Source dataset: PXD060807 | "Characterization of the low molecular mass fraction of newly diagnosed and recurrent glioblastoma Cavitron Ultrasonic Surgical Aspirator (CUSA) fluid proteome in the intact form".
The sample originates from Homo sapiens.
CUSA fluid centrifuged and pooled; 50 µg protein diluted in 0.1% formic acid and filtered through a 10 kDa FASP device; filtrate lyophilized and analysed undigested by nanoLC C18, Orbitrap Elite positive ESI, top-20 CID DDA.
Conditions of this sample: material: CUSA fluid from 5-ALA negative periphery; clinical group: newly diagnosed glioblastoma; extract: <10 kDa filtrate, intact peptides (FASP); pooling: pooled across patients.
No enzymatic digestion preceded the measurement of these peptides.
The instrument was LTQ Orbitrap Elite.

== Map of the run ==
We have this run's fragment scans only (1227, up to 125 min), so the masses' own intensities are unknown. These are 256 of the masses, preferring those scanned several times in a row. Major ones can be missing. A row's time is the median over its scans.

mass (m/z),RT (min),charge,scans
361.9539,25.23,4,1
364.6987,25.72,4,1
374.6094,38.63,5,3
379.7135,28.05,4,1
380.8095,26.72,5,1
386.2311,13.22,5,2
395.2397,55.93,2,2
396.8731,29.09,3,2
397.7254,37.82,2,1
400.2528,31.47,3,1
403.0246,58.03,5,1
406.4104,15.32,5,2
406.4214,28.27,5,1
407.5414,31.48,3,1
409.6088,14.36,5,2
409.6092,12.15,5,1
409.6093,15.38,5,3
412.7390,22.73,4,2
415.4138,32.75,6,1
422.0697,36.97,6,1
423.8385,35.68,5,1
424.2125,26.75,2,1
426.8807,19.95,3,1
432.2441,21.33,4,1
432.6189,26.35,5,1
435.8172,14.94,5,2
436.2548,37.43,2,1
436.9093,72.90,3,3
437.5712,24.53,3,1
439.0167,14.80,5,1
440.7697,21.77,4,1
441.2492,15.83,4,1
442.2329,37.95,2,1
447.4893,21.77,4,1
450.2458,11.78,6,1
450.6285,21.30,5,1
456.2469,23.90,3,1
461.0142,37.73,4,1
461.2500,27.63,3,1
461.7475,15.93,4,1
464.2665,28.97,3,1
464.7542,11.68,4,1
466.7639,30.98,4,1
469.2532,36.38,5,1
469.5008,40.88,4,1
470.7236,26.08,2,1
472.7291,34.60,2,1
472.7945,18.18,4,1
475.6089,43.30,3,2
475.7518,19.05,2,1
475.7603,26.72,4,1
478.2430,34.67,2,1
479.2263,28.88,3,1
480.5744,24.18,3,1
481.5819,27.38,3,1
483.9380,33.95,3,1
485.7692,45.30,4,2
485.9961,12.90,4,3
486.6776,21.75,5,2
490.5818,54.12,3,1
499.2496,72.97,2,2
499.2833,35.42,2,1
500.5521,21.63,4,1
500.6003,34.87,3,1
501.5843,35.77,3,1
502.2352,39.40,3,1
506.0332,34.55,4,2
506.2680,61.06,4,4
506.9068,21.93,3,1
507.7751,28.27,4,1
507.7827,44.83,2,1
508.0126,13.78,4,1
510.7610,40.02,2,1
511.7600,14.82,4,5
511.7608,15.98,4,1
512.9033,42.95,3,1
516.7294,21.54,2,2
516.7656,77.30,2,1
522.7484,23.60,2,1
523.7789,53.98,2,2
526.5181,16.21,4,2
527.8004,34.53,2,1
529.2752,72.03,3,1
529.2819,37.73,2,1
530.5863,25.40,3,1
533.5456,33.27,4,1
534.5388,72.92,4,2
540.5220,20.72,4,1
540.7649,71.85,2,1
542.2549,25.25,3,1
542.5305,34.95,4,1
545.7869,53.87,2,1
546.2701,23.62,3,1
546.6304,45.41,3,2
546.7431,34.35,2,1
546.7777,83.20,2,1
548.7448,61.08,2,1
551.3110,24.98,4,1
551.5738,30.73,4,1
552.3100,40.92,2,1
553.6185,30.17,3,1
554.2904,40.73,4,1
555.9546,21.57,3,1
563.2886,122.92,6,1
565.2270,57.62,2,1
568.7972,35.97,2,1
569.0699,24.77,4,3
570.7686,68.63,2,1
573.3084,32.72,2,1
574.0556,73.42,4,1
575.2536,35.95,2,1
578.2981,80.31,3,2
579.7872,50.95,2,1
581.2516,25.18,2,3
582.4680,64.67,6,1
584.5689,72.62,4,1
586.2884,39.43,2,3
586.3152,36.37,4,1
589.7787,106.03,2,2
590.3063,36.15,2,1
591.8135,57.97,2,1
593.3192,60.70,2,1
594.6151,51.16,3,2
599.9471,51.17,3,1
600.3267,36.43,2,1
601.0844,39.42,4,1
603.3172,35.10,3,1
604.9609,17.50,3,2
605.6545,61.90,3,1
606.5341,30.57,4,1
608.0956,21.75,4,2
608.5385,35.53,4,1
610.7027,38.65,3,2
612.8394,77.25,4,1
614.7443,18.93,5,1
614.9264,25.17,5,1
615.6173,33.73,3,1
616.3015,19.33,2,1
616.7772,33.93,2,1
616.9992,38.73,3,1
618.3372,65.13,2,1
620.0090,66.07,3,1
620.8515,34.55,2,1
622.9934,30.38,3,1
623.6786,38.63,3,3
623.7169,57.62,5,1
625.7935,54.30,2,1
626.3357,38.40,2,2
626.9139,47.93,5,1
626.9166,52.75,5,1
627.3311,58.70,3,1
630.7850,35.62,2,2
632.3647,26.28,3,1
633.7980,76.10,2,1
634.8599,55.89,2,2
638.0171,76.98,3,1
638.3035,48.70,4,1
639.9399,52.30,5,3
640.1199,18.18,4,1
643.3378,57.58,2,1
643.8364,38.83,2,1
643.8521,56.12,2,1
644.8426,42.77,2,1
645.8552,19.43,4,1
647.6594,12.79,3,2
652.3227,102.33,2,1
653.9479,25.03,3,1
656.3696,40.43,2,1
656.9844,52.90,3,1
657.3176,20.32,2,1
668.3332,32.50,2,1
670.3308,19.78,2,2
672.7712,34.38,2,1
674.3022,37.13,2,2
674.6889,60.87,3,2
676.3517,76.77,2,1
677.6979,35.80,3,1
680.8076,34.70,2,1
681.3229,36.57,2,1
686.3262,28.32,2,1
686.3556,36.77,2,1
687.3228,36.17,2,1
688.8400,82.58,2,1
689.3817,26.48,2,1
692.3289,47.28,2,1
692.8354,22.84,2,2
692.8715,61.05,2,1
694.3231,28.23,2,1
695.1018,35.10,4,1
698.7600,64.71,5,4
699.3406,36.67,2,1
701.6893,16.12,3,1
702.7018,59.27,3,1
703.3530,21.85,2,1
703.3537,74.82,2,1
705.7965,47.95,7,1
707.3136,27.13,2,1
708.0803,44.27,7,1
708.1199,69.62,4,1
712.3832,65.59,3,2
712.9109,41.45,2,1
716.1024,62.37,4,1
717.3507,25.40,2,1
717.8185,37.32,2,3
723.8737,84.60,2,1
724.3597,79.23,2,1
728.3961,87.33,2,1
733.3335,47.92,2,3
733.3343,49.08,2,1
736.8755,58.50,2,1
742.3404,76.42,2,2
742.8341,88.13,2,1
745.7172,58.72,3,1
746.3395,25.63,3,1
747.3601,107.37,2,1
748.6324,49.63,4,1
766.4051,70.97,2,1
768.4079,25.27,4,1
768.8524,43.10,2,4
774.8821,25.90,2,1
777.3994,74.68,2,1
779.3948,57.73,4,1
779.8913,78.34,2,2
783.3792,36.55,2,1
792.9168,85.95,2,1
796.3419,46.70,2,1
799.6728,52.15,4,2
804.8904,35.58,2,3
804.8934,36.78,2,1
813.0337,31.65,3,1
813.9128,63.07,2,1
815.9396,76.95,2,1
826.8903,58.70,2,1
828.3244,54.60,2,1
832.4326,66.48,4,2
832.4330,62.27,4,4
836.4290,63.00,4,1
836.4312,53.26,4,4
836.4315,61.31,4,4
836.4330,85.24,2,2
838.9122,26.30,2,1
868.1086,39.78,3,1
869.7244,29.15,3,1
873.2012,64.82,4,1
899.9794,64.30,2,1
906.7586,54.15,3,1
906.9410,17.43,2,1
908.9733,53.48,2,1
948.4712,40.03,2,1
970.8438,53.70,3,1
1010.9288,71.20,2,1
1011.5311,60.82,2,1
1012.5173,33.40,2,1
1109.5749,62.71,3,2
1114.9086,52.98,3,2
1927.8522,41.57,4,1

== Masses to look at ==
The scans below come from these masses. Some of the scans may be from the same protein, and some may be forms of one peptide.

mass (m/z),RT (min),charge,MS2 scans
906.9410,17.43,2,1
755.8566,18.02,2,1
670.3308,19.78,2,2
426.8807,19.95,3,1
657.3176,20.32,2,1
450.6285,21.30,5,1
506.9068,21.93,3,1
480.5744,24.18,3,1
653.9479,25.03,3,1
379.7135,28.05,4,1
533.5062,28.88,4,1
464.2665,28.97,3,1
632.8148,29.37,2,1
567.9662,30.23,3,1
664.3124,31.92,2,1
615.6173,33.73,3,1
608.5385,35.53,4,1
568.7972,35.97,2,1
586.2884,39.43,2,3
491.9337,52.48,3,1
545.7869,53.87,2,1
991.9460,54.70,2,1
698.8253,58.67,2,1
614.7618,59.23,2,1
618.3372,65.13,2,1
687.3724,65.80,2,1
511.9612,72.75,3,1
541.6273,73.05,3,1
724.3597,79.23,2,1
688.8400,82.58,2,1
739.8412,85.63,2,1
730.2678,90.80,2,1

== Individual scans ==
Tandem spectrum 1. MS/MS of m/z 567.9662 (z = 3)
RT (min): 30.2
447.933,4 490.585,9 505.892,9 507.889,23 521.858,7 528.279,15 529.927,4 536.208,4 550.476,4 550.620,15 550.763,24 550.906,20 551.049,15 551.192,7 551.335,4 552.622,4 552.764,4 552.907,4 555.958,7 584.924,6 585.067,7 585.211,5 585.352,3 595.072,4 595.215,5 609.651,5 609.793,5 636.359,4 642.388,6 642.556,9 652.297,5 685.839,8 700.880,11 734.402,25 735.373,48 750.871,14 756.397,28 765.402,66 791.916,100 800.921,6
Leading candidate: TAEEIQERRQEVLT
Probability: 99%
Other candidates: -
From: Spectrin alpha chain, erythrocytic 1 (SPTA1, P02549)
Fragment assignments:
636.359 y10^2+
700.880 y11^2+ +E
765.402 y12^2+ +E
800.921 y13^2+ +A
685.839 b11^2+
735.373 b12^2+ +V
791.916 b13^2+ +L
756.397 y12-H2O^2+

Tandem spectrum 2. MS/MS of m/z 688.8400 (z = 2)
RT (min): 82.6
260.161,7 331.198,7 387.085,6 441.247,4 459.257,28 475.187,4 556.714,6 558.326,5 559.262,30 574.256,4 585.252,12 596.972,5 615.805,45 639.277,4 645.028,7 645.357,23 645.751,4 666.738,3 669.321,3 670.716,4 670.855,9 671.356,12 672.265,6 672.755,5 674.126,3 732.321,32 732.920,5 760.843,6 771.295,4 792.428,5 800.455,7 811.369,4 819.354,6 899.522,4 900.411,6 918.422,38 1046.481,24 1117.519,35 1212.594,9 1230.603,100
Leading candidate: DPGSDLFSVQALQ
Probability: 99%
Other candidates: -
From: Spectrin alpha chain, erythrocytic 1 (SPTA1, P02549)
Fragment assignments:
260.161 y2 +LQ
331.198 y3 +A
459.257 y4 +Q
558.326 y5 +V
645.357 y6 +S
792.428 y7 +F
585.252 b6
732.321 b7 +F
819.354 b8 +S
918.422 b9 +V
1046.481 b10 +Q
1117.519 b11 +A
1230.603 b12 +L
441.247 y4-H2O
900.411 b9-H2O
1212.594 b12-H2O

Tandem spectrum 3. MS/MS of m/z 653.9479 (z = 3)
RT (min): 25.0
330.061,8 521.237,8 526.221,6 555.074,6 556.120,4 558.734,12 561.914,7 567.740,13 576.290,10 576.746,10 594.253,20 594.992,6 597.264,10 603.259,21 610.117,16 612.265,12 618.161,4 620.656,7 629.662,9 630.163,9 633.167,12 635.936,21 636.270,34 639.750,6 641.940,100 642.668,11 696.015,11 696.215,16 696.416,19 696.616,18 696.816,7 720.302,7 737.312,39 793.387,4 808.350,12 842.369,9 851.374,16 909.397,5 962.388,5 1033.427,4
Leading candidate: EEPAAHDTEATATDYHTT
Probability: 90%
Other candidates: -
From: Band 3 anion transport protein (SLC4A1, P02730)
Fragment assignments:
521.237 y4
636.270 y5 +D
737.312 y6 +T
808.350 y7 +A
909.397 y8 +T
851.374 y16^2+
526.221 b10^2+
576.746 b11^2+ +T
612.265 b12^2+ +A
720.302 b14^2+ +TD
842.369 y16-H2O^2+
962.388 b9-H2O
1033.427 b10-H2O
567.740 b11-H2O^2+
603.259 b12-H2O^2+

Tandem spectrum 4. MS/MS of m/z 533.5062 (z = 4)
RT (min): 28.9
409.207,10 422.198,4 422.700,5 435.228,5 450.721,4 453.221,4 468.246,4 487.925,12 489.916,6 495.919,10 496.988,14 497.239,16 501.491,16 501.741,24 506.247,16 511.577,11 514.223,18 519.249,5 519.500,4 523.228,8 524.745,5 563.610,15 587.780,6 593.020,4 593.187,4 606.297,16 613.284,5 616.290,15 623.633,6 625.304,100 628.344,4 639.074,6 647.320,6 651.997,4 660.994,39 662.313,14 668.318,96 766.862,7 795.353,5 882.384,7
Leading candidate: GAEGQRPGFGYGGRASDYKSA
Probability: 90%
Other candidates: -
From: Myelin basic protein (MBP, P02686)
Fragment assignments:
468.246 y4
506.247 y10^2+
587.780 y11^2+ +Y
616.290 y12^2+ +G
766.862 y15^2+ +PGF
511.577 y15^3+
563.610 y16^3+ +R
606.297 y17^3+ +Q
625.304 y18^3+ +G
668.318 y19^3+ +E
501.491 y19^4+
519.249 y20^4+ +A
450.721 b9^2+
497.239 y10-H2O^2+
501.741 y19^4+ isotope
519.500 y20^4+ isotope

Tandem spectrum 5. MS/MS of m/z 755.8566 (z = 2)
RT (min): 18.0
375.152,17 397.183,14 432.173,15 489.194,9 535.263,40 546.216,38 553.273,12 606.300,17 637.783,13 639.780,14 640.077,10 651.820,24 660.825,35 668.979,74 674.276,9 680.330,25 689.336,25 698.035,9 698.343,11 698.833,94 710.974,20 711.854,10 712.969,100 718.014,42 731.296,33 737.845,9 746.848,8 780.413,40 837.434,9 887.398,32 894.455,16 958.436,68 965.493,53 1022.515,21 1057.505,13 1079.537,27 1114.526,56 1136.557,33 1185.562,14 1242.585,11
Leading candidate: GGPGGAGVARGGAGGGPSGD
Probability: 99%
Other candidates: -
From: Neurogranin (NRGN, Q92686)
Fragment assignments:
375.152 y4
432.173 y5 +G
489.194 y6 +G
546.216 y7 +G
674.276 y9 +GA
731.296 y10 +G
887.398 y11 +R
958.436 y12 +A
1057.505 y13 +V
1114.526 y14 +G
1185.562 y15 +A
1242.585 y16 +G
698.833 y18^2+ +PG
397.183 b6
553.273 b8 +GV
780.413 b10 +AR
837.434 b11 +G
894.455 b12 +G
965.493 b13 +A
1022.515 b14 +G
1079.537 b15 +G
1136.557 b16 +G
660.825 b18^2+ +PS
689.336 b19^2+ +G
535.263 b8-H2O
606.300 b9-H2O
651.820 b18-H2O^2+
680.330 b19-H2O^2+
746.848 precursor-H2O^2+

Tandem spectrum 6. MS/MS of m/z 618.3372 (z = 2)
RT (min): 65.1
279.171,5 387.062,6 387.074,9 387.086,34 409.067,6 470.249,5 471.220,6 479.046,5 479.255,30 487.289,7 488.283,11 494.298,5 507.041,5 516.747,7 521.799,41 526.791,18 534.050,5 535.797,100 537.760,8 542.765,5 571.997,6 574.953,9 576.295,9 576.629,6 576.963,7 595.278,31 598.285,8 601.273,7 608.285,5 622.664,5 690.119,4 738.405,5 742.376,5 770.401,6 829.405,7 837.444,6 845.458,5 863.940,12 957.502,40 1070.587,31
Leading candidate: GVDAQGTLSKIF
Probability: 90%
Other candidates: -
From: Myelin basic protein (MBP, P02686)
Fragment assignments:
279.171 y2 +IF
494.298 y4 +SK
471.220 b5
742.376 b8 +GTL
829.405 b9 +S
957.502 b10 +K
479.255 b10^2+
1070.587 b11 +I
535.797 b11^2+
470.249 b10-H2O^2+
526.791 b11-H2O^2+

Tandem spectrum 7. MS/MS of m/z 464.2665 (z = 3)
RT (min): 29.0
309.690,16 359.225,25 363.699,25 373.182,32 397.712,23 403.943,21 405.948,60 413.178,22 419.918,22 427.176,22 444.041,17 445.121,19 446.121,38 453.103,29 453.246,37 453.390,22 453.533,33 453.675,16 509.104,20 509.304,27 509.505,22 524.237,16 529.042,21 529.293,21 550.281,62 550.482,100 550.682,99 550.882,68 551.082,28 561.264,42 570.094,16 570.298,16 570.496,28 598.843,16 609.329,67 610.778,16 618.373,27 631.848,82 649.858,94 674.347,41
Leading candidate: KPGVVHVIDVDRG
Probability: 90%
Other candidates: -
From: Aquaporin-4 (AQP4, P55087)
Fragment assignments:
561.264 y5
674.347 y6 +I
631.848 y12^2+
618.373 b6
309.690 b6^2+
359.225 b7^2+ +V

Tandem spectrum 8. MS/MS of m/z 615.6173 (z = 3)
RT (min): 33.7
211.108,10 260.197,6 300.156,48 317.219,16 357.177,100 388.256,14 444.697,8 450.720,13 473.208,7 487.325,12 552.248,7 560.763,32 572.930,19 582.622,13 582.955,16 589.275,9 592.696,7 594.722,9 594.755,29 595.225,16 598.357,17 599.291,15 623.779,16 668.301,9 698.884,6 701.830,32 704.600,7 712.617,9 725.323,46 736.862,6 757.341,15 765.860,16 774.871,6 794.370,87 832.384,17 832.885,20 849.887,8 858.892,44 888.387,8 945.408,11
Relative to scan 4, this peptide measures about 286.17 Da lighter. Recurring here: that scan's b9^2+. Moved by the same mass, divided by the ion's charge: that scan's y11^2+ to 444.697 (y8^2+ here), y12^2+ to 473.208 (y9^2+ here), y15^2+ to 623.779 (y12^2+ here), y19^3+ to 572.930 (y16^3+ here).
Leading candidate: GAEGQRPGFGYGGRASDY
Probability: 99%
Other candidates: -
From: Myelin basic protein (MBP, P02686)
Fragment assignments:
668.301 y6
725.323 y7 +G
888.387 y8 +Y
444.697 y8^2+
945.408 y9 +G
473.208 y9^2+
623.779 y12^2+ +PGF
701.830 y13^2+ +R
765.860 y14^2+ +Q
794.370 y15^2+ +G
858.892 y16^2+ +E
572.930 y16^3+
599.291 b6
450.720 b9^2+ +PGF
560.763 b11^2+ +GY
589.275 b12^2+ +G
774.871 b16^2+
832.384 b17^2+ +D
757.341 y14-NH3^2+
849.887 y16-H2O^2+
552.248 b11-NH3^2+
832.885 b17^2+ isotope

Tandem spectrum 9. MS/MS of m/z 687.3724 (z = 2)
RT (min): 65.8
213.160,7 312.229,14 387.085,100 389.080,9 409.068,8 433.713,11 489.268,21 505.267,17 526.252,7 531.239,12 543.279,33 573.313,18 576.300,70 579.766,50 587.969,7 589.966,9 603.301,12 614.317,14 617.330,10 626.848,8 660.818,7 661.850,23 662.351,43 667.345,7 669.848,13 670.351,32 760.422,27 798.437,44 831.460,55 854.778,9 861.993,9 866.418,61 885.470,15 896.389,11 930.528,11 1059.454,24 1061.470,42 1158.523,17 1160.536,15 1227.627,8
Leading candidate: DLSQVAAISNDLK
Probability: 98%
Other candidates: -
From: Neurofilament light polypeptide (NEFL, P07196)
Fragment assignments:
489.268 y4
576.300 y5 +S
760.422 y7 +AI
831.460 y8 +A
930.528 y9 +V
573.313 y11^2+ +SQ
543.279 b5
614.317 b6 +A
798.437 b8 +AI
885.470 b9 +S
1227.627 b12 +NDL
526.252 b5-NH3
667.345 b7-H2O

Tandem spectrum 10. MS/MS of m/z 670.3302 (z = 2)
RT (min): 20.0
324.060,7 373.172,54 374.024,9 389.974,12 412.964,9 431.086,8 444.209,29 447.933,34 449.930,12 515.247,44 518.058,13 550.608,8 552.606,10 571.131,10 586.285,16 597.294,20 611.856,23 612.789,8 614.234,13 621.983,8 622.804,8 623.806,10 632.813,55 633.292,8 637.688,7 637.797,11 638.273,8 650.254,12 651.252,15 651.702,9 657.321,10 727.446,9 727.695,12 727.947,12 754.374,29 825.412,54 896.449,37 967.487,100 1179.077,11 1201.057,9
Leading candidate: AEKGEPAAAAAPEAG
Probability: 99%
Other candidates: -
From: Myristoylated alanine-rich C-kinase substrate (MARCKS, P29966)
Fragment assignments:
373.172 y4
444.209 y5 +A
586.285 y7 +AA
657.321 y8 +A
515.247 b5
754.374 b8 +PAA
825.412 b9 +A
896.449 b10 +A
967.487 b11 +A
597.294 b13^2+ +PE
632.813 b14^2+ +A
623.806 b14-H2O^2+

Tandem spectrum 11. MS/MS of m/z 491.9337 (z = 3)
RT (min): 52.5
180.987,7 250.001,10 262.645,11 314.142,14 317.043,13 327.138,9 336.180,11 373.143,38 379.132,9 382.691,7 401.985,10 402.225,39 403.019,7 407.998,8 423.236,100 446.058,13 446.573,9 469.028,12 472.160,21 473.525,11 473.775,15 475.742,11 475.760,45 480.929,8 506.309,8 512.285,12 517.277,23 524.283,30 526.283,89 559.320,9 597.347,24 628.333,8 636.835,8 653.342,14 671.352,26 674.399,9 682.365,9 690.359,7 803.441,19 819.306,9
Leading candidate: LAAHLPAEFTPAVH
Probability: 90%
Other candidates: -
From: Hemoglobin subunit alpha (HBA1, P69905) (or a close relative)
Fragment assignments:
423.236 y4
524.283 y5 +T
262.645 y5^2+
671.352 y6 +F
336.180 y6^2+
506.309 b5
674.399 b7 +PA
803.441 b8 +E
402.225 b8^2+
475.760 b9^2+ +F
526.283 b10^2+ +T
653.342 y6-H2O
475.742 y9-H2O^2+
517.277 b10-H2O^2+

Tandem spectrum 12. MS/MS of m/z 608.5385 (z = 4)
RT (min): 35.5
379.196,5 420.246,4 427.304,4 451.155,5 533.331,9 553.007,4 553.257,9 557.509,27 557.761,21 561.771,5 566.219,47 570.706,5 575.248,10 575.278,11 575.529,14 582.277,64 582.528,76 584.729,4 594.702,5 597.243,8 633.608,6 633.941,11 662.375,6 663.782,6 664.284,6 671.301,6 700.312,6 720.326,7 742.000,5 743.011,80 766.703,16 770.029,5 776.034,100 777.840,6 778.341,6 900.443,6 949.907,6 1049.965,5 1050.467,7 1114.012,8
Leading candidate: KANDESNEHSDVIDSQELSKVS
Probability: 90%
Other candidates: -
From: Osteopontin (SPP1, P10451)
Fragment assignments:
420.246 y4
533.331 y5 +L
662.375 y6 +E
663.782 b12^2+
720.326 b13^2+ +I
777.840 b14^2+ +D
949.907 b17^2+ +SQE
633.608 b17^3+
671.301 b18^3+ +L
1049.965 b19^2+ +S
700.312 b19^3+
1114.012 b20^2+ +K
743.011 b20^3+
776.034 b21^3+ +V
1050.467 y19-H2O^2+
633.941 b17^3+ isotope
664.284 b12^2+ isotope
778.341 b14^2+ isotope

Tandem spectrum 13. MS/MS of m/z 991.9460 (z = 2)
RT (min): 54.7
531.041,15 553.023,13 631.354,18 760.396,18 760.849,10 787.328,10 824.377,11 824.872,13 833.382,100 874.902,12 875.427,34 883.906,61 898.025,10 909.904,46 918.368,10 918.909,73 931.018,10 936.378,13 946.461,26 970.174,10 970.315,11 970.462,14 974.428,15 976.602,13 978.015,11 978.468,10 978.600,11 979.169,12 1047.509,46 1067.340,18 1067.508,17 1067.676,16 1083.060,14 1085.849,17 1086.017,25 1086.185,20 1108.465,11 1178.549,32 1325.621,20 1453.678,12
Leading candidate: SETPDQFMTADETRNLQ
Probability: 99%
Other candidates: -
From: CD44 antigen (CD44, P16070)
Fragment assignments:
631.354 y5
760.396 y6 +E
875.427 y7 +D
946.461 y8 +A
1047.509 y9 +T
1178.549 y10 +M
1325.621 y11 +F
1453.678 y12 +Q
833.382 y14^2+ +PD
883.906 y15^2+ +T
936.378 b8
1108.465 b10 +TA
918.909 b16^2+
824.377 y14-H2O^2+
824.872 y14-NH3^2+
874.902 y15-H2O^2+
787.328 b7-H2O
918.368 b8-H2O
909.904 b16-H2O^2+

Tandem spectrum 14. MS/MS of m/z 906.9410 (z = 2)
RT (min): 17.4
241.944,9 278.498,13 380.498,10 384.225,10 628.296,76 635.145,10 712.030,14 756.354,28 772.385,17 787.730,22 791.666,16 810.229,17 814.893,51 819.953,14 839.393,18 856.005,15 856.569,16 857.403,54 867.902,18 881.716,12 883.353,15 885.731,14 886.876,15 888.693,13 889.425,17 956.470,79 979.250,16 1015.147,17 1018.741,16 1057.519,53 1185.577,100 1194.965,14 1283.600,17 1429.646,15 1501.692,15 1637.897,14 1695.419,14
Leading candidate: SPKAEDGATPSPSNETPK
Probability: 90%
Other candidates: -
From: Myristoylated alanine-rich C-kinase substrate (MARCKS, P29966)
Fragment assignments:
772.385 y7
956.470 y9 +PS
1057.519 y10 +T
1185.577 y12 +GA
1429.646 y14 +ED
814.893 y16^2+ +KA
384.225 b4
628.296 b6 +ED
756.354 b8 +GA
857.403 b9 +T
839.393 b9-H2O

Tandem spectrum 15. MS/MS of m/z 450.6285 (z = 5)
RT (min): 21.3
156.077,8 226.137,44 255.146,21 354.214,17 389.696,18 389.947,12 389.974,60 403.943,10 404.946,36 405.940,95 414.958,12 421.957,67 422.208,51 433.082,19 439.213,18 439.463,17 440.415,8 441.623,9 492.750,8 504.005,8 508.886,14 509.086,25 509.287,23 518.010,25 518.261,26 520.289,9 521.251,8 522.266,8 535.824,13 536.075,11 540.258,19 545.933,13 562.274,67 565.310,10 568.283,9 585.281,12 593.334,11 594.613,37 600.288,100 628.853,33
Leading candidate: YGSLPQKSHGRTQDENPVVH
Probability: 90%
Other candidates: -
From: Myelin basic protein (MBP, P02686)
Fragment assignments:
156.077 y1 +H
255.146 y2 +V
354.214 y3 +V
226.137 y4^2+ +P
565.310 y5 +N
518.261 b5
562.274 b15^3+
600.288 b16^3+ +N

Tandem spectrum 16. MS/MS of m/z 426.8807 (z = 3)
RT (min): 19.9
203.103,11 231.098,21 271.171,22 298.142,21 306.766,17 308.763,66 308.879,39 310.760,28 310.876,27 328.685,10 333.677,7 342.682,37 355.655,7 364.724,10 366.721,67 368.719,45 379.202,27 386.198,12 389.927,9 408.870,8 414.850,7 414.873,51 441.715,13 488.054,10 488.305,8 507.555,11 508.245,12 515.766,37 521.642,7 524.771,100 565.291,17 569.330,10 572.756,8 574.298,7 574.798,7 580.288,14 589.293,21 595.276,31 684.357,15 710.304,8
Leading candidate: TEKPIDSETKM
Probability: 99%
Other candidates: -
From: Excitatory amino acid transporter 1 (SLC1A3, P43003)
Fragment assignments:
379.202 y3 +TKM
508.245 y4 +E
595.276 y5 +S
298.142 y5^2+
710.304 y6 +D
355.655 y6^2+
524.771 y9^2+ +KPI
589.293 y10^2+ +E
231.098 b2 +TE
569.330 b5 +KPI
684.357 b6 +D
342.682 b6^2+
386.198 b7^2+ +S
565.291 b10^2+ +ETK
515.766 y9-H2O^2+
580.288 y10-H2O^2+
333.677 b6-H2O^2+
441.715 b8-H2O^2+
203.103 a2

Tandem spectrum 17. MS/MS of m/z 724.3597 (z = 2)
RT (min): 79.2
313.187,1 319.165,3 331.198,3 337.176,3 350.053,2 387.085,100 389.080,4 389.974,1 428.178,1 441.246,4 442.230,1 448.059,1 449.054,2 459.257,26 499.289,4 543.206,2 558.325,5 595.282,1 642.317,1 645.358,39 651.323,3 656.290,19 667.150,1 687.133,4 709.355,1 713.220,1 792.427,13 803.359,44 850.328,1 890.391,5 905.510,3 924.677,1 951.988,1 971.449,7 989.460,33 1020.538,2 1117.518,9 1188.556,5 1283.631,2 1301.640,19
Relative to scan 2, the neutral mass is about 71.04 Da heavier. The peaks in common include scan 2's y3, y4, y5, y6 and y7. Moved by the same mass: that scan's b6 to 656.290 (b7 here), b7 to 803.359 (b8 here), b8 to 890.391 (b9 here), b9 to 989.460 (b10 here), b10 to 1117.518 (b11 here).
Leading candidate: ADPGSDLFSVQALQ
Probability: 99%
Other candidates: -
From: Spectrin alpha chain, erythrocytic 1 (SPTA1, P02549)
Fragment assignments:
331.198 y3 +ALQ
459.257 y4 +Q
558.325 y5 +V
645.358 y6 +S
792.427 y7 +F
905.510 y8 +L
1020.538 y9 +D
428.178 b5
543.206 b6 +D
656.290 b7 +L
803.359 b8 +F
890.391 b9 +S
989.460 b10 +V
1117.518 b11 +Q
1188.556 b12 +A
1301.640 b13 +L
313.187 y3-H2O
441.246 y4-H2O
442.230 y4-NH3
971.449 b10-H2O
1283.631 b13-H2O

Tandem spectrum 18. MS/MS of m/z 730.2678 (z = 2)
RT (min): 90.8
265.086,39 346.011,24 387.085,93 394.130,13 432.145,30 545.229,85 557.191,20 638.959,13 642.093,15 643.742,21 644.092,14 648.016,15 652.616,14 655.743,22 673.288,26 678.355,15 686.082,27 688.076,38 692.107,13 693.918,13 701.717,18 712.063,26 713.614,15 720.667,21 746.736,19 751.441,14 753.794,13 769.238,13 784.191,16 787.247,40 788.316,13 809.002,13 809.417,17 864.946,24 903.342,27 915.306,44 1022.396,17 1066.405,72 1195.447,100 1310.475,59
Leading candidate: (+42.01)-MEELQDDYEDM
Probability: 99%
Other candidates: -
From: Band 3 anion transport protein (SLC4A1, P02730)
Fragment assignments:
265.086 y2 +DM
394.130 y3 +E
557.191 y4 +Y
787.247 y6 +DD
915.306 y7 +Q
432.145 b3 +(+42.01)-MEE
545.229 b4 +L
673.288 b5 +Q
788.316 b6 +D
903.342 b7 +D
1066.405 b8 +Y
1195.447 b9 +E
1310.475 b10 +D
769.238 y6-H2O

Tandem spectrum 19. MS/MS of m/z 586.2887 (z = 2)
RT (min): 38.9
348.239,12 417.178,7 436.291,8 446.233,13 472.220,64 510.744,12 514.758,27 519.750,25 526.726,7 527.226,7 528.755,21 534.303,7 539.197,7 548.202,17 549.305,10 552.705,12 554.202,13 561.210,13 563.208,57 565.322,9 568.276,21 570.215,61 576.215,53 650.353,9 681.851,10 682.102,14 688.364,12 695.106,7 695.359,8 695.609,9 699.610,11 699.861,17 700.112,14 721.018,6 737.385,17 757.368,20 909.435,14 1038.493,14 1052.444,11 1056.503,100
Leading candidate: FDTASTGKTFP
Probability: 99%
Other candidates: -
From: Fibrinogen alpha chain (FGA, P02671)
Fragment assignments:
549.305 y5
650.353 y6 +T
737.385 y7 +S
909.435 b9
1056.503 b10 +F
528.755 b10^2+
446.233 y9-H2O^2+
417.178 b4-H2O
1038.493 b10-H2O
519.750 b10-H2O^2+

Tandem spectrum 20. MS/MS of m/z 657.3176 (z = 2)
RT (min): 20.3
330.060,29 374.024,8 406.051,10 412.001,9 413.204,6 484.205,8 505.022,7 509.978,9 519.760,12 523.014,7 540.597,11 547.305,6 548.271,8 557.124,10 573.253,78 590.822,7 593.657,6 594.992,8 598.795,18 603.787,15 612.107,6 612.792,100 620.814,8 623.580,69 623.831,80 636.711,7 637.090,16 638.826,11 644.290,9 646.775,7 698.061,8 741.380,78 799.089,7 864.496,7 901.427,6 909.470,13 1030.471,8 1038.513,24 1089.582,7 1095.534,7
Leading candidate: SPVEKEAPAEGEA
Probability: 99%
Other candidates: -
From: Myristoylated alanine-rich C-kinase substrate (MARCKS, P29966)
Fragment assignments:
573.253 y6
644.290 y7 +A
901.427 y9 +KE
1030.471 y10 +E
413.204 b4
741.380 b7 +KEA
909.470 b9 +PA
1038.513 b10 +E
519.760 b10^2+
1095.534 b11 +G
548.271 b11^2+
612.792 b12^2+ +E
603.787 b12-H2O^2+
484.205 internal PAEGE

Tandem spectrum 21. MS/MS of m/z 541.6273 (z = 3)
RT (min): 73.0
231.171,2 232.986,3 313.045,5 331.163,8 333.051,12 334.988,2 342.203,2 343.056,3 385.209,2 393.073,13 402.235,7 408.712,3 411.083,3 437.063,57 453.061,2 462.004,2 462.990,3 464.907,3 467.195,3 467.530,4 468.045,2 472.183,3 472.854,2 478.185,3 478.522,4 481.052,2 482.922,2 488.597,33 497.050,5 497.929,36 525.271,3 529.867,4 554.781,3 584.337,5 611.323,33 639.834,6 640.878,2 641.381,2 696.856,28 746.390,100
Leading candidate: HVDPENFRLLGNVL
Probability: 90%
Other candidates: -
From: Hemoglobin subunit beta (HBB, P68871) (or a close relative)
Fragment assignments:
231.171 y2 +VL
402.235 y4 +GN
554.781 b9^2+
611.323 b10^2+ +L
639.834 b11^2+ +G
696.856 b12^2+ +N
746.390 b13^2+ +V
385.209 y4-NH3

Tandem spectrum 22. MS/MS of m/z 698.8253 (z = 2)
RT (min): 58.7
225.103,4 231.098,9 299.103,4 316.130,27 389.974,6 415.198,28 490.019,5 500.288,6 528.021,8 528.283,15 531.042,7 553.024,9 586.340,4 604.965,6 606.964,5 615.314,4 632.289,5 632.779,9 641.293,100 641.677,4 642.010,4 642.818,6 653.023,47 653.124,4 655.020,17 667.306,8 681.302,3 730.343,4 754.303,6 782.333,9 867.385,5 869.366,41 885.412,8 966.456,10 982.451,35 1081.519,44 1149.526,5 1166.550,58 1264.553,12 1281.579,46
Leading candidate: WEVISDEHGIDP
Probability: 99%
Other candidates: -
From: Tubulin beta chain (TUBB, P07437) (or a close relative)
Fragment assignments:
231.098 y2 +DP
667.306 y6
782.333 y7 +D
869.366 y8 +S
982.451 y9 +I
1081.519 y10 +V
316.130 b2 +WE
415.198 b3 +V
528.283 b4 +I
615.314 b5 +S
730.343 b6 +D
1166.550 b10
1281.579 b11 +D
641.293 b11^2+
632.289 b11-H2O^2+
500.288 a4

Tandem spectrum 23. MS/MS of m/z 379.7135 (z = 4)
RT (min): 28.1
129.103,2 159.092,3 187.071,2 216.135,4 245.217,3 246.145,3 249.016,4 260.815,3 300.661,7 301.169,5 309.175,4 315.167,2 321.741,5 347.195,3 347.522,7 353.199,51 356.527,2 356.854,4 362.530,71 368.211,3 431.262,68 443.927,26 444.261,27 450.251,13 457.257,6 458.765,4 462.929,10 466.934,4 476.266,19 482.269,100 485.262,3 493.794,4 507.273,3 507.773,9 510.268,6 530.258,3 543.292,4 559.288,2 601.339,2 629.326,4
Leading candidate: ADKTNVKAAWGKVGA
Probability: 99%
Other candidates: -
From: Hemoglobin subunit alpha (HBA1, P69905) (or a close relative)
Fragment assignments:
246.145 y3 +VGA
431.262 y5 +GK
216.135 y5^2+
309.175 y6^2+ +W
444.261 y9^2+ +KAA
493.794 y10^2+ +V
601.339 y12^2+ +TN
443.927 y13^3+ +K
482.269 y14^3+ +D
187.071 b2 +AD
315.167 b3 +K
530.258 b5 +TN
629.326 b6 +V
450.251 b9^2+ +KAA
543.292 b10^2+ +W
362.530 b10^3+
457.257 b13^3+ +GKV
476.266 b14^3+ +G
300.661 y6-NH3^2+
159.092 Imm-W

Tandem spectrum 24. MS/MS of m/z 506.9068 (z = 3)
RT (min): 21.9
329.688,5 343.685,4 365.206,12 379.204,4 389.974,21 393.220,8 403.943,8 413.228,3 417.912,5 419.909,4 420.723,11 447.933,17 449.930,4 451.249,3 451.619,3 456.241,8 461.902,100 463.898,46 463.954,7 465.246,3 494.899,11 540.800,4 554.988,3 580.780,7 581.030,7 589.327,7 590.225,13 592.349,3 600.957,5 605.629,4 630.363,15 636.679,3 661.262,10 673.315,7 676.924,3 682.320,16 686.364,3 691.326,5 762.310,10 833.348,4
Leading candidate: HGSKYLATASTMDH
Probability: 90%
Other candidates: -
From: Myelin basic protein (MBP, P02686)
Fragment assignments:
590.225 y5
661.262 y6 +A
762.310 y7 +T
833.348 y8 +A
691.326 y13^2+
686.364 b6
343.685 b6^2+
379.204 b7^2+ +A
465.246 b9^2+ +TA
682.320 b13^2+
420.723 b8-H2O^2+
456.241 b9-H2O^2+
673.315 b13-H2O^2+

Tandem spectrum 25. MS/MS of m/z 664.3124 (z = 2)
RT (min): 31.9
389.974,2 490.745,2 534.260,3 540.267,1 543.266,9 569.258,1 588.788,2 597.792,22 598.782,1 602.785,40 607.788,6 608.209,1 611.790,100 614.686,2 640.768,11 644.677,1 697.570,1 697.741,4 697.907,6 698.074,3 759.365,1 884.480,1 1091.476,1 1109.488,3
Leading candidate: (+42.01)-AEPSAATQSHSIS
Probability: 90%
Other candidates: -
From: Reticulon-3 (RTN3, O95197)
Fragment assignments:
759.365 y7
543.266 y11^2+
607.788 y12^2+ +E
569.258 b6
1109.488 b11
611.790 b12^2+ +I
534.260 y11-H2O^2+
598.782 y12-H2O^2+
1091.476 b11-H2O
602.785 b12-H2O^2+

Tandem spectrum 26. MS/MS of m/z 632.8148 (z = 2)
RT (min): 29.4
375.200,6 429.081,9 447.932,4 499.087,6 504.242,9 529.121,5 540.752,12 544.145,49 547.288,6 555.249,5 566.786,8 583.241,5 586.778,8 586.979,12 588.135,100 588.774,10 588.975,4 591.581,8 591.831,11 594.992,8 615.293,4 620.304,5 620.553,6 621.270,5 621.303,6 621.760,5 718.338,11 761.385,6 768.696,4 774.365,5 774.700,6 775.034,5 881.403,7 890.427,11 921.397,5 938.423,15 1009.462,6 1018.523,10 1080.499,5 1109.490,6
Leading candidate: LAAAGYDVEKNN
Probability: 99%
Other candidates: -
From: Histone H1.4 (H1-4, P10412) (or a close relative)
Fragment assignments:
375.200 y3 +KNN
504.242 y4 +E
718.338 y6 +DV
881.403 y7 +Y
938.423 y8 +G
1009.462 y9 +A
1080.499 y10 +A
540.752 y10^2+
547.288 b6
761.385 b8 +DV
890.427 b9 +E
1018.523 b10 +K
566.786 b11^2+ +N
921.397 y8-NH3

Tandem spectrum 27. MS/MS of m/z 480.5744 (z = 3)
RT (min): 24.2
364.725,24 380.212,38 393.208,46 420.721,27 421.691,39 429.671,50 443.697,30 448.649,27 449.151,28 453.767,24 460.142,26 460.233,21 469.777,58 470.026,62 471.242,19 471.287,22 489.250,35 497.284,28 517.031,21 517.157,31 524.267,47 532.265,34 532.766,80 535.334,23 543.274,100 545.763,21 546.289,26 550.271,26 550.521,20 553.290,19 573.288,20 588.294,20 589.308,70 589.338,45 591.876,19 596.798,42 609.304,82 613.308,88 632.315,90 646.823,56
Leading candidate: FDLSHGSAQVKGHG
Probability: 90%
Other candidates: -
From: Hemoglobin subunit alpha (HBA1, P69905) (or a close relative)
Fragment assignments:
497.284 y5
420.721 y9^2+
489.250 y10^2+ +H
532.766 y11^2+ +S
589.308 y12^2+ +L
393.208 y12^3+
646.823 y13^2+ +D

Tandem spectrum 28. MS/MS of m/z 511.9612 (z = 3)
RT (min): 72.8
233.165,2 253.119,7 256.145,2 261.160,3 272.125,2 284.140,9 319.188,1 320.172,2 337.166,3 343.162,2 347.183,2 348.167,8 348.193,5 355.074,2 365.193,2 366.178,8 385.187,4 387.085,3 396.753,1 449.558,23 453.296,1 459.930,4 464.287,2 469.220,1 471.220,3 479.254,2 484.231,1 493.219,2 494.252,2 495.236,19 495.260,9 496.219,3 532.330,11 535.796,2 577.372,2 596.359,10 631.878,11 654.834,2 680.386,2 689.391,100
Against scan 6, the neutral mass is about 298.20 Da heavier. Shared peaks include scan 6's b5, b10^2+ and b11^2+. Shifted by that mass: that scan's y2 to 577.372 (y5 here).
Leading candidate: GVDAQGTLSKIFKLG
Probability: 99%
Other candidates: -
From: Myelin basic protein (MBP, P02686)
Fragment assignments:
464.287 y4
577.372 y5 +I
396.753 y7^2+ +SK
453.296 y8^2+ +L
532.330 y10^2+ +GT
596.359 y11^2+ +Q
631.878 y12^2+ +A
689.391 y13^2+ +D
459.930 y13^3+
272.125 b3 +GVD
343.162 b4 +A
471.220 b5 +Q
479.254 b10^2+
535.796 b11^2+ +I
680.386 y13-H2O^2+
233.165 internal IF-CO
261.160 internal IF

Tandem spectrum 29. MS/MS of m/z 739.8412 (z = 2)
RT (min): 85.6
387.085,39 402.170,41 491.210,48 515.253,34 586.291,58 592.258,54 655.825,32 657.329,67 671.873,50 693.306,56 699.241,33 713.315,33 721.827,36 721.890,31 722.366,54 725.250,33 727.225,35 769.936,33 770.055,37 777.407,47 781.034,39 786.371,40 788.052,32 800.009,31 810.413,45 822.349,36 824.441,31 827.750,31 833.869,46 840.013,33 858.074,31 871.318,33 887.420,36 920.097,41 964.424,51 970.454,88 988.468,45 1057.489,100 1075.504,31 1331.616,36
Leading candidate: (+42.01)-MEVLAAETTSQQE
Probability: 99%
Other candidates: -
From: Paralemmin-1 (PALM, O75781)
Fragment assignments:
491.210 y4
592.258 y5 +T
693.306 y6 +T
822.349 y7 +E
964.424 y9 +AA
402.170 b3 +(+42.01)-MEV
515.253 b4 +L
586.291 b5 +A
657.329 b6 +A
786.371 b7 +E
887.420 b8 +T
988.468 b9 +T
1075.504 b10 +S
1331.616 b12 +QQ
970.454 b9-H2O
1057.489 b10-H2O

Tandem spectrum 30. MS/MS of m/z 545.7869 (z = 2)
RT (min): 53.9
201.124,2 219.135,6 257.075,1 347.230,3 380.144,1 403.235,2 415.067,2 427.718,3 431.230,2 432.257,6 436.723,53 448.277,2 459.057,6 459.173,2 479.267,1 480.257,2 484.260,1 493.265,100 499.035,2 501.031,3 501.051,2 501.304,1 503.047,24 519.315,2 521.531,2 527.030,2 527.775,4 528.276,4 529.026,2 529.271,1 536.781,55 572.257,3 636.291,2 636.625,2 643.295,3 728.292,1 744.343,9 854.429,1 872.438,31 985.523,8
Leading candidate: (+42.01)-ATDELATKLS
Probability: 99%
Other candidates: -
From: EF-hand domain-containing protein D2 (EFHD2, Q96C19)
Fragment assignments:
219.135 y2 +LS
347.230 y3 +K
448.277 y4 +T
519.315 y5 +A
459.173 b4
572.257 b5 +L
643.295 b6 +A
744.343 b7 +T
872.438 b8 +K
436.723 b8^2+
985.523 b9 +L
493.265 b9^2+
201.124 y2-H2O
501.304 y5-H2O
480.257 y9-H2O^2+
854.429 b8-H2O
427.718 b8-H2O^2+
484.260 b9-H2O^2+
536.781 precursor-H2O^2+

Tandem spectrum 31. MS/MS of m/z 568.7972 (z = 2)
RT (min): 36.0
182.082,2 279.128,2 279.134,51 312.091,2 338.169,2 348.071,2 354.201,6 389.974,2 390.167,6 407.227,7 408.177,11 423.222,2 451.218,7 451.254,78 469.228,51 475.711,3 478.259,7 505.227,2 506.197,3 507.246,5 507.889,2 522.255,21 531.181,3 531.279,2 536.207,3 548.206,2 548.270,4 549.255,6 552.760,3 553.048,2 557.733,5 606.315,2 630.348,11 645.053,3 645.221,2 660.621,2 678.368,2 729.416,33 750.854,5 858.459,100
Leading candidate: KVSDTVVEPY
Probability: 99%
Other candidates: -
From: Tubulin beta chain (TUBB, P07437) (or a close relative)
Fragment assignments:
182.082 y1 +Y
279.134 y2 +P
408.177 y3 +E
507.246 y4 +V
606.315 y5 +V
531.279 b5
630.348 b6 +V
729.416 b7 +V
858.459 b8 +E
478.259 b9^2+ +P
390.167 y3-H2O

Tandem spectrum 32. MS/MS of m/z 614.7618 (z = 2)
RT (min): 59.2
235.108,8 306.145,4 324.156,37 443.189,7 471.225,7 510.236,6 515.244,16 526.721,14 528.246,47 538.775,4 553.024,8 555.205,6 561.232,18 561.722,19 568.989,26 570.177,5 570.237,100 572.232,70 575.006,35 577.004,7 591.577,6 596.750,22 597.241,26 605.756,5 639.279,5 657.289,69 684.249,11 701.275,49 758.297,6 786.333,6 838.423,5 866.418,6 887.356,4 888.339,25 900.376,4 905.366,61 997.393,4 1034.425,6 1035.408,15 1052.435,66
Leading candidate: VNDNEEGFFSA
Probability: 99%
Other candidates: -
From: Fibrinogen beta chain (FGB, P02675)
Fragment assignments:
324.156 y3 +FSA
471.225 y4 +F
528.246 y5 +G
657.289 y6 +E
786.333 y7 +E
900.376 y8 +N
443.189 b4
572.232 b5 +E
701.275 b6 +E
758.297 b7 +G
905.366 b8 +F
1052.435 b9 +F
306.145 y3-H2O
510.236 y5-H2O
639.279 y6-H2O
997.393 y9-H2O
555.205 b5-NH3
684.249 b6-NH3
887.356 b8-H2O
888.339 b8-NH3
1034.425 b9-H2O
1035.408 b9-NH3
605.756 precursor-H2O^2+
235.108 internal FS

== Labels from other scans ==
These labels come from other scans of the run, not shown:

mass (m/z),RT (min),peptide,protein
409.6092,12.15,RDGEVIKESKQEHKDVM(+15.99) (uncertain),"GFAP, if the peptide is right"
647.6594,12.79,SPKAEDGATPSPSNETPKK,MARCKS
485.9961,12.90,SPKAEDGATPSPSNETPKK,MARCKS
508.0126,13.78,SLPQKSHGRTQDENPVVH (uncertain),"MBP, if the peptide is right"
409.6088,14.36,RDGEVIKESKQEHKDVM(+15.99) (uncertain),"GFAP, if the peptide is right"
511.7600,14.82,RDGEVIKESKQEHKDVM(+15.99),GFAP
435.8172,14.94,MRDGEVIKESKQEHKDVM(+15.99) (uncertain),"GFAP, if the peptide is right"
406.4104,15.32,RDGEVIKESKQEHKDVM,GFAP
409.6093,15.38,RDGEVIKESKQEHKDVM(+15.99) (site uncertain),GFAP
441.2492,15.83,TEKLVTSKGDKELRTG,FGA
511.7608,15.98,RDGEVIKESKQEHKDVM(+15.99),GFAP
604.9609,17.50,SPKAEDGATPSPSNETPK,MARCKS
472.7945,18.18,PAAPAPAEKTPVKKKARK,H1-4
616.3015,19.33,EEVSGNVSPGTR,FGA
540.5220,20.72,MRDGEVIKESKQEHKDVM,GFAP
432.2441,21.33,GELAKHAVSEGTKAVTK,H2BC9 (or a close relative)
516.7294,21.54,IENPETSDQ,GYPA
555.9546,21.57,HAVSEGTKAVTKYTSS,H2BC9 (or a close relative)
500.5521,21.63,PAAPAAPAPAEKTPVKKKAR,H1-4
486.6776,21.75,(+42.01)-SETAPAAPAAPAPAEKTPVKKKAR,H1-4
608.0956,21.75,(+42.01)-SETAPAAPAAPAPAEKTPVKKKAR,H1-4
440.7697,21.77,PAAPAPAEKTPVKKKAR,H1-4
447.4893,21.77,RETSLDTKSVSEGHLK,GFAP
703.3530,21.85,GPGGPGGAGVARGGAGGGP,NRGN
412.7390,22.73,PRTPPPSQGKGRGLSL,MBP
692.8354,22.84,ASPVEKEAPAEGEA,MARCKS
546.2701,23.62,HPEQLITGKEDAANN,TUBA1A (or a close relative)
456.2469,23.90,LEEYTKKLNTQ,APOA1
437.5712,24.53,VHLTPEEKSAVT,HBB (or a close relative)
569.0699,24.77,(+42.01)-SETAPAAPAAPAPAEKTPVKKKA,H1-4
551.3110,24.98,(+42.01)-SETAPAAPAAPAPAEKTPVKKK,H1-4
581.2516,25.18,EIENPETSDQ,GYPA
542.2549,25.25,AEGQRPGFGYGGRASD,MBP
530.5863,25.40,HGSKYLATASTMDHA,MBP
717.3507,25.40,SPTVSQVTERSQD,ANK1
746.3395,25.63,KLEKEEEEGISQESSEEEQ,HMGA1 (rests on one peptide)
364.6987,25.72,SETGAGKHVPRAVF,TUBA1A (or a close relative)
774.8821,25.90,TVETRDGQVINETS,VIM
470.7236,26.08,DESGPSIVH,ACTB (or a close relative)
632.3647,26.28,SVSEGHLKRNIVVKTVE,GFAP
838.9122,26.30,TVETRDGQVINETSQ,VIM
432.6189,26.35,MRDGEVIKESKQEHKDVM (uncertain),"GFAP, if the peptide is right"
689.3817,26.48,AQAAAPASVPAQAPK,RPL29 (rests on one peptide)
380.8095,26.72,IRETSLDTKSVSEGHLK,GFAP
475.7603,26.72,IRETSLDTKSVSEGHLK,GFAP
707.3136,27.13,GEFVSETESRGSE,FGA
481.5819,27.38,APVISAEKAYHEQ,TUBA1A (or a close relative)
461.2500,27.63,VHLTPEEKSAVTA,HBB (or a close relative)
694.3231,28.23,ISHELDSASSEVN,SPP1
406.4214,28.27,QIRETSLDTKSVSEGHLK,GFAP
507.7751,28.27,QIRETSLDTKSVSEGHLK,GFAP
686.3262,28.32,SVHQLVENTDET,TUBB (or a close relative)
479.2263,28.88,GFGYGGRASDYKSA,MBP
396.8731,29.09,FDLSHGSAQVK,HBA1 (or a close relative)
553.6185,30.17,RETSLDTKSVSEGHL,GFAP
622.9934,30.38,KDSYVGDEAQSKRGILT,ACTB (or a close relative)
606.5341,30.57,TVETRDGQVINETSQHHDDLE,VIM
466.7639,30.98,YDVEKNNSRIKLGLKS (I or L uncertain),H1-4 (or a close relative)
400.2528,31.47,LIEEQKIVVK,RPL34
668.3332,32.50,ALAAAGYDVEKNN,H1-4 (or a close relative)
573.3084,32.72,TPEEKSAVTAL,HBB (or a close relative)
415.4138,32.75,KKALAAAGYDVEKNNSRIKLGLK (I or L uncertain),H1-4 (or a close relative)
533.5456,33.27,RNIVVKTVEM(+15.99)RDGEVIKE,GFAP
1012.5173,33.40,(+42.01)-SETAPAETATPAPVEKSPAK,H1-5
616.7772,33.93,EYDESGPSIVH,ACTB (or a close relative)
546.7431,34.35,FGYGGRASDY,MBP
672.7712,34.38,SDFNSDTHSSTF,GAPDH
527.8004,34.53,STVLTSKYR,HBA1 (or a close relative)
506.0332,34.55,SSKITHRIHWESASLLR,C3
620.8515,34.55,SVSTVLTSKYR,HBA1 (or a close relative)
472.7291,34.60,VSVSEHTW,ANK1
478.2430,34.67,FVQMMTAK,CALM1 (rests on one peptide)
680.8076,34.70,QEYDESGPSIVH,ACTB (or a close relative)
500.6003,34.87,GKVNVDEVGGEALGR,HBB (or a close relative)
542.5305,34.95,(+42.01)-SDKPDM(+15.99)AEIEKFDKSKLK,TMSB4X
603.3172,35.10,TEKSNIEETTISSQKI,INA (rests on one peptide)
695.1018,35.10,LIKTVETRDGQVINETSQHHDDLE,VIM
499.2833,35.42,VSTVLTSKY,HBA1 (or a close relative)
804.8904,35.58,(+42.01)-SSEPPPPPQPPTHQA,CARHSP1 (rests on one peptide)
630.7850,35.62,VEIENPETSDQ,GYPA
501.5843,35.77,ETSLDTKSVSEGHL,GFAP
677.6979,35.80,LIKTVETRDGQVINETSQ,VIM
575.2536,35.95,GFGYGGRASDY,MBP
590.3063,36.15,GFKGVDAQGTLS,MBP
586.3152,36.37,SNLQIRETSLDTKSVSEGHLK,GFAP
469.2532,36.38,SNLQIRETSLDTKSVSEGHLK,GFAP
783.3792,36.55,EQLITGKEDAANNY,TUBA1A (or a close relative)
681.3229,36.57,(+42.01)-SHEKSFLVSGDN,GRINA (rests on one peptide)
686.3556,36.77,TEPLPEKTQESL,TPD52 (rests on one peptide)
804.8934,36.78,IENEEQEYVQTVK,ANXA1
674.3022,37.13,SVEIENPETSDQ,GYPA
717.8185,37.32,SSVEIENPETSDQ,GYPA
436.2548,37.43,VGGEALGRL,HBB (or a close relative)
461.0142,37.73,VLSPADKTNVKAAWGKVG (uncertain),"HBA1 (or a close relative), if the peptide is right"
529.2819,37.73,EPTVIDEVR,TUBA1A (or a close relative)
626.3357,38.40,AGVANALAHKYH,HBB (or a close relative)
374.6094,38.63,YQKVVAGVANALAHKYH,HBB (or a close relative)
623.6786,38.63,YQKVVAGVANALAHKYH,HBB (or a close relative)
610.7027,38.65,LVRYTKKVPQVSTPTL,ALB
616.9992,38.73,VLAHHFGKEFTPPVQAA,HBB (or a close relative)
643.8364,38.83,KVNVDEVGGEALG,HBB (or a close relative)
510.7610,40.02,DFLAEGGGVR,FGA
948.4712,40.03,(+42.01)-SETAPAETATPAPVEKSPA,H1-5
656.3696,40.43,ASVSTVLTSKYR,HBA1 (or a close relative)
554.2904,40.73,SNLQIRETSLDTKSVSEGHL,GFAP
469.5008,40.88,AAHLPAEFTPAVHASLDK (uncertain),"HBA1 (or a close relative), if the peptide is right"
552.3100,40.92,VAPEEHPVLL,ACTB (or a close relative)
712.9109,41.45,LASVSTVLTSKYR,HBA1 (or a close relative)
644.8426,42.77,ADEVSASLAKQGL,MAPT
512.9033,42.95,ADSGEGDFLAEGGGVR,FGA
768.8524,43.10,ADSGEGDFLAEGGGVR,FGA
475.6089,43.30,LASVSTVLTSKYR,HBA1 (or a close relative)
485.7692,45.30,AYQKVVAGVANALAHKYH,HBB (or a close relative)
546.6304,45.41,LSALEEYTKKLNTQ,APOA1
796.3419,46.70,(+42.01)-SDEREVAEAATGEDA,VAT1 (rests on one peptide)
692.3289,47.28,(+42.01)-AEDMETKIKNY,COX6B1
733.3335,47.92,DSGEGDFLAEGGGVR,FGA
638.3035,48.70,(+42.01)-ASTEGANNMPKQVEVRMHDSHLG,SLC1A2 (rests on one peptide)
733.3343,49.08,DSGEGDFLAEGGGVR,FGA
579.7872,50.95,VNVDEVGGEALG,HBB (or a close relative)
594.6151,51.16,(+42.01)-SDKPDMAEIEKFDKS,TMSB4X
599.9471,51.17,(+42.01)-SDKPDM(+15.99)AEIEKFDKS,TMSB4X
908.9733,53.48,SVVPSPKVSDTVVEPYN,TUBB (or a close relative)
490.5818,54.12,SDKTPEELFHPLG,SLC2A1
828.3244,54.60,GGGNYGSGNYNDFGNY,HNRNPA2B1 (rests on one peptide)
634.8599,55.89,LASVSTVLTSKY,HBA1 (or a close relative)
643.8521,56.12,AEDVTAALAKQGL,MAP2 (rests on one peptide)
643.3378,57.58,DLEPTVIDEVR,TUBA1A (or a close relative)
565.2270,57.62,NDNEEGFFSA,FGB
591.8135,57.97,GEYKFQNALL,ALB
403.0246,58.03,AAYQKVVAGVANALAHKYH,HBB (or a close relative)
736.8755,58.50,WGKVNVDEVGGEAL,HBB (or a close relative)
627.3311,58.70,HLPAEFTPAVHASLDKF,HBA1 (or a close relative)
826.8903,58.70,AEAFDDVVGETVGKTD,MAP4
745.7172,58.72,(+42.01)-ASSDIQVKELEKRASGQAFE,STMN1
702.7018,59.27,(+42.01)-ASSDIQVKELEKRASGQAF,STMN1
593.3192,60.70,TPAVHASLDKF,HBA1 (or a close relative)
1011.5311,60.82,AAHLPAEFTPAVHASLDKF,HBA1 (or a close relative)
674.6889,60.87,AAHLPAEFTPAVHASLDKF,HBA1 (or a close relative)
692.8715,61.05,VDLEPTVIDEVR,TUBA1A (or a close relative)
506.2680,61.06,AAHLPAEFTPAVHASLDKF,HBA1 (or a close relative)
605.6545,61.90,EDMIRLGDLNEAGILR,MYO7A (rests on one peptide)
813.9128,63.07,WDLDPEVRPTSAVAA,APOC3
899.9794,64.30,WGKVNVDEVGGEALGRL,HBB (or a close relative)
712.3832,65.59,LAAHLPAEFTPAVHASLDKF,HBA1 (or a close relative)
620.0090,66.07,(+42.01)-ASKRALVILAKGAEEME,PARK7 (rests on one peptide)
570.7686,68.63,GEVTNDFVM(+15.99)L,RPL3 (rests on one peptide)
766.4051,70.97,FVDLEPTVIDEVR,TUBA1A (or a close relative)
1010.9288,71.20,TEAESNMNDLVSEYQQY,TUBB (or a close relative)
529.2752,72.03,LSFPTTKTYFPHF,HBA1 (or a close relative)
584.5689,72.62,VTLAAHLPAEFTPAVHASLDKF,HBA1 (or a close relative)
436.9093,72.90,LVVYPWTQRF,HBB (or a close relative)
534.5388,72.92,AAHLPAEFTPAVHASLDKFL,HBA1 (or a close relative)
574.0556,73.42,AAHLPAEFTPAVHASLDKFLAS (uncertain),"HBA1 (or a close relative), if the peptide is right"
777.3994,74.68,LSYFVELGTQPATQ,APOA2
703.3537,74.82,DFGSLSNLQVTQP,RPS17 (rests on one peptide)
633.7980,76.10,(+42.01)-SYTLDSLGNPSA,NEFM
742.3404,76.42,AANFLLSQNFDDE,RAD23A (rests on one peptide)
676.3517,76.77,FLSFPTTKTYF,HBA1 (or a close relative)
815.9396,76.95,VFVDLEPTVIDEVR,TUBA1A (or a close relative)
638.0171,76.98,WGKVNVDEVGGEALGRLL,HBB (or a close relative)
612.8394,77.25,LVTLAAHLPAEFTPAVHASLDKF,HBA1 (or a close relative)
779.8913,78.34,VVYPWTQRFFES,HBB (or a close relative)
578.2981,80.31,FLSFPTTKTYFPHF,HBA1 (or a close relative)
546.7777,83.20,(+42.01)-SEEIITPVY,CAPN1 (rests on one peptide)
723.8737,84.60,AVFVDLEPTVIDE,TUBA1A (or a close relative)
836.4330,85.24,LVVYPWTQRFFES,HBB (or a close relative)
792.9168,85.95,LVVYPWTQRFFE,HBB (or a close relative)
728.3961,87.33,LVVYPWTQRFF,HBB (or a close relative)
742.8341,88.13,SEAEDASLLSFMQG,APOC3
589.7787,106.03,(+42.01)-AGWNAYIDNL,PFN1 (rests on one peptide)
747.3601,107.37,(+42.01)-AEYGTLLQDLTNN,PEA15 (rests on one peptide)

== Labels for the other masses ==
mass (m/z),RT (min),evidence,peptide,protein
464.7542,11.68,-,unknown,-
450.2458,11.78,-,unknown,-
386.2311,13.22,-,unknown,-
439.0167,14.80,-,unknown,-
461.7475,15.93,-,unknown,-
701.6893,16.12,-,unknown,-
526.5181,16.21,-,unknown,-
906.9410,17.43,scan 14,SPKAEDGATPSPSNETPK,MARCKS
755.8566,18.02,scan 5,GGPGGAGVARGGAGGGPSGD,NRGN
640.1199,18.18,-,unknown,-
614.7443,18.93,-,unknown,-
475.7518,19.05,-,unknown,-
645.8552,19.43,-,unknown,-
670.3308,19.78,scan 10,AEKGEPAAAAAPEAG,MARCKS
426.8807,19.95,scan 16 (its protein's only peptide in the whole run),TEKPIDSETKM,SLC1A3 (rests on one peptide)
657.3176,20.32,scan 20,SPVEKEAPAEGEA,MARCKS
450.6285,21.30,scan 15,YGSLPQKSHGRTQDENPVVH,MBP
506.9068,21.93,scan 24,HGSKYLATASTMDH,MBP
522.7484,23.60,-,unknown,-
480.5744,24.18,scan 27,FDLSHGSAQVKGHG,HBA1 (or a close relative)
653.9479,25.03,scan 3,EEPAAHDTEATATDYHTT,SLC4A1
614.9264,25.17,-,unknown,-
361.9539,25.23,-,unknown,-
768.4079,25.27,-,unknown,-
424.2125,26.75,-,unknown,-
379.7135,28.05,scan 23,ADKTNVKAAWGKVGA,HBA1 (or a close relative)
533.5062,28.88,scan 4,GAEGQRPGFGYGGRASDYKSA,MBP
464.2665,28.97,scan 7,KPGVVHVIDVDRG,AQP4
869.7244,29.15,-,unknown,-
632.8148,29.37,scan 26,LAAAGYDVEKNN,H1-4 (or a close relative)
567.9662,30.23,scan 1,TAEEIQERRQEVLT,SPTA1
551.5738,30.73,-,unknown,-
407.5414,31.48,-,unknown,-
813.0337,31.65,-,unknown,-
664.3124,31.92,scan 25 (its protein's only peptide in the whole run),(+42.01)-AEPSAATQSHSIS,RTN3 (rests on one peptide)
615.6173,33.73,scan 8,GAEGQRPGFGYGGRASDY,MBP
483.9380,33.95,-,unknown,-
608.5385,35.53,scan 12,KANDESNEHSDVIDSQELSKVS,SPP1
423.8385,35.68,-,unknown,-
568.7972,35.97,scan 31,KVSDTVVEPY,TUBB (or a close relative)
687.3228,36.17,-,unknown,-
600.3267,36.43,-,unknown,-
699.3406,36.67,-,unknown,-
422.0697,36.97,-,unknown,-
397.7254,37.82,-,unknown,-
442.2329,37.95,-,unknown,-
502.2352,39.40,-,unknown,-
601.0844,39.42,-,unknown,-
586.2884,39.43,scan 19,FDTASTGKTFP,FGA
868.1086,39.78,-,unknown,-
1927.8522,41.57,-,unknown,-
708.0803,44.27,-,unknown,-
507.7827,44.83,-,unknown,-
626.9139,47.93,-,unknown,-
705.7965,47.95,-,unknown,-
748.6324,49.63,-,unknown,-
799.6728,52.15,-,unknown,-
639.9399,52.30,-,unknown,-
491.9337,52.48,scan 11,LAAHLPAEFTPAVH,HBA1 (or a close relative)
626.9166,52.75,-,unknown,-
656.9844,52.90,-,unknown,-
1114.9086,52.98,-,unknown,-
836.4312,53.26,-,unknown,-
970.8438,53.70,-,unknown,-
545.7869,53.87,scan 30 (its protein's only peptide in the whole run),(+42.01)-ATDELATKLS,EFHD2 (rests on one peptide)
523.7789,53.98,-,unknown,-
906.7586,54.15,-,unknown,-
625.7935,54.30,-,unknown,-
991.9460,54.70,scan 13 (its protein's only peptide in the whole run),SETPDQFMTADETRNLQ,CD44 (rests on one peptide)
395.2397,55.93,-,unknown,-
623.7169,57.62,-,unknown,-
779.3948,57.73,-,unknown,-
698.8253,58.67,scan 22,WEVISDEHGIDP,TUBB (or a close relative)
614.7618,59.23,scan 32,VNDNEEGFFSA,FGB
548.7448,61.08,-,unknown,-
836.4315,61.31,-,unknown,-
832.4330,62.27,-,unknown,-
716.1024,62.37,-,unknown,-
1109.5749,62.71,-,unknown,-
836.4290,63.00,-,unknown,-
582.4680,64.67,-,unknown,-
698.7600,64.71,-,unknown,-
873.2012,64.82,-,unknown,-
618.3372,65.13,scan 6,GVDAQGTLSKIF,MBP
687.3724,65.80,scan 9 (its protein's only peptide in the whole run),DLSQVAAISNDLK,NEFL (rests on one peptide)
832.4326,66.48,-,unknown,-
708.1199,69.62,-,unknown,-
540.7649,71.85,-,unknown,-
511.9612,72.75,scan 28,GVDAQGTLSKIFKLG,MBP
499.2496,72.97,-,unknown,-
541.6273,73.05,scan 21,HVDPENFRLLGNVL,HBB (or a close relative)
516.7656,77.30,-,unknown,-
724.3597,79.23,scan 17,ADPGSDLFSVQALQ,SPTA1
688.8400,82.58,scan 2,DPGSDLFSVQALQ,SPTA1
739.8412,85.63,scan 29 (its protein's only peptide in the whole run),(+42.01)-MEVLAAETTSQQE,PALM (rests on one peptide)
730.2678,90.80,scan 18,(+42.01)-MEELQDDYEDM,SLC4A1
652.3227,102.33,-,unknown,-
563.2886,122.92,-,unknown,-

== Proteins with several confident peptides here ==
- Scans 1, 2 and 17: 3 peptides of Spectrin alpha chain, erythrocytic 1 (SPTA1, P02549). These scans cover residues 20-33 and 1209-1222 of its 2419 residues.
- Scans 3 and 18: 2 peptides of Band 3 anion transport protein (SLC4A1, P02730). These scans cover residues 1-11 and 32-49 of its 911 residues.
- Scans 4, 6, 8, 15, 24 and 28: 6 peptides of Myelin basic protein (MBP, P02686). These scans cover residues 144-157, 203-222, 251-271 and 277-291 of its 304 residues.
- Scans 10, 14 and 20: 3 peptides of Myristoylated alanine-rich C-kinase substrate (MARCKS, P29966). These scans cover residues 85-99, 101-113 and 135-152 of its 332 residues.
- Scans 11, 23 and 27: 3 peptides of Hemoglobin subunit alpha (HBA1, P69905). These scans cover residues 6-20, 47-60 and 110-123 of its 142 residues.
- Scans 22 and 31: 2 peptides of Tubulin beta chain (TUBB, P07437). These scans cover residues 21-32 and 174-183 of its 444 residues. Each could also come from a close relative.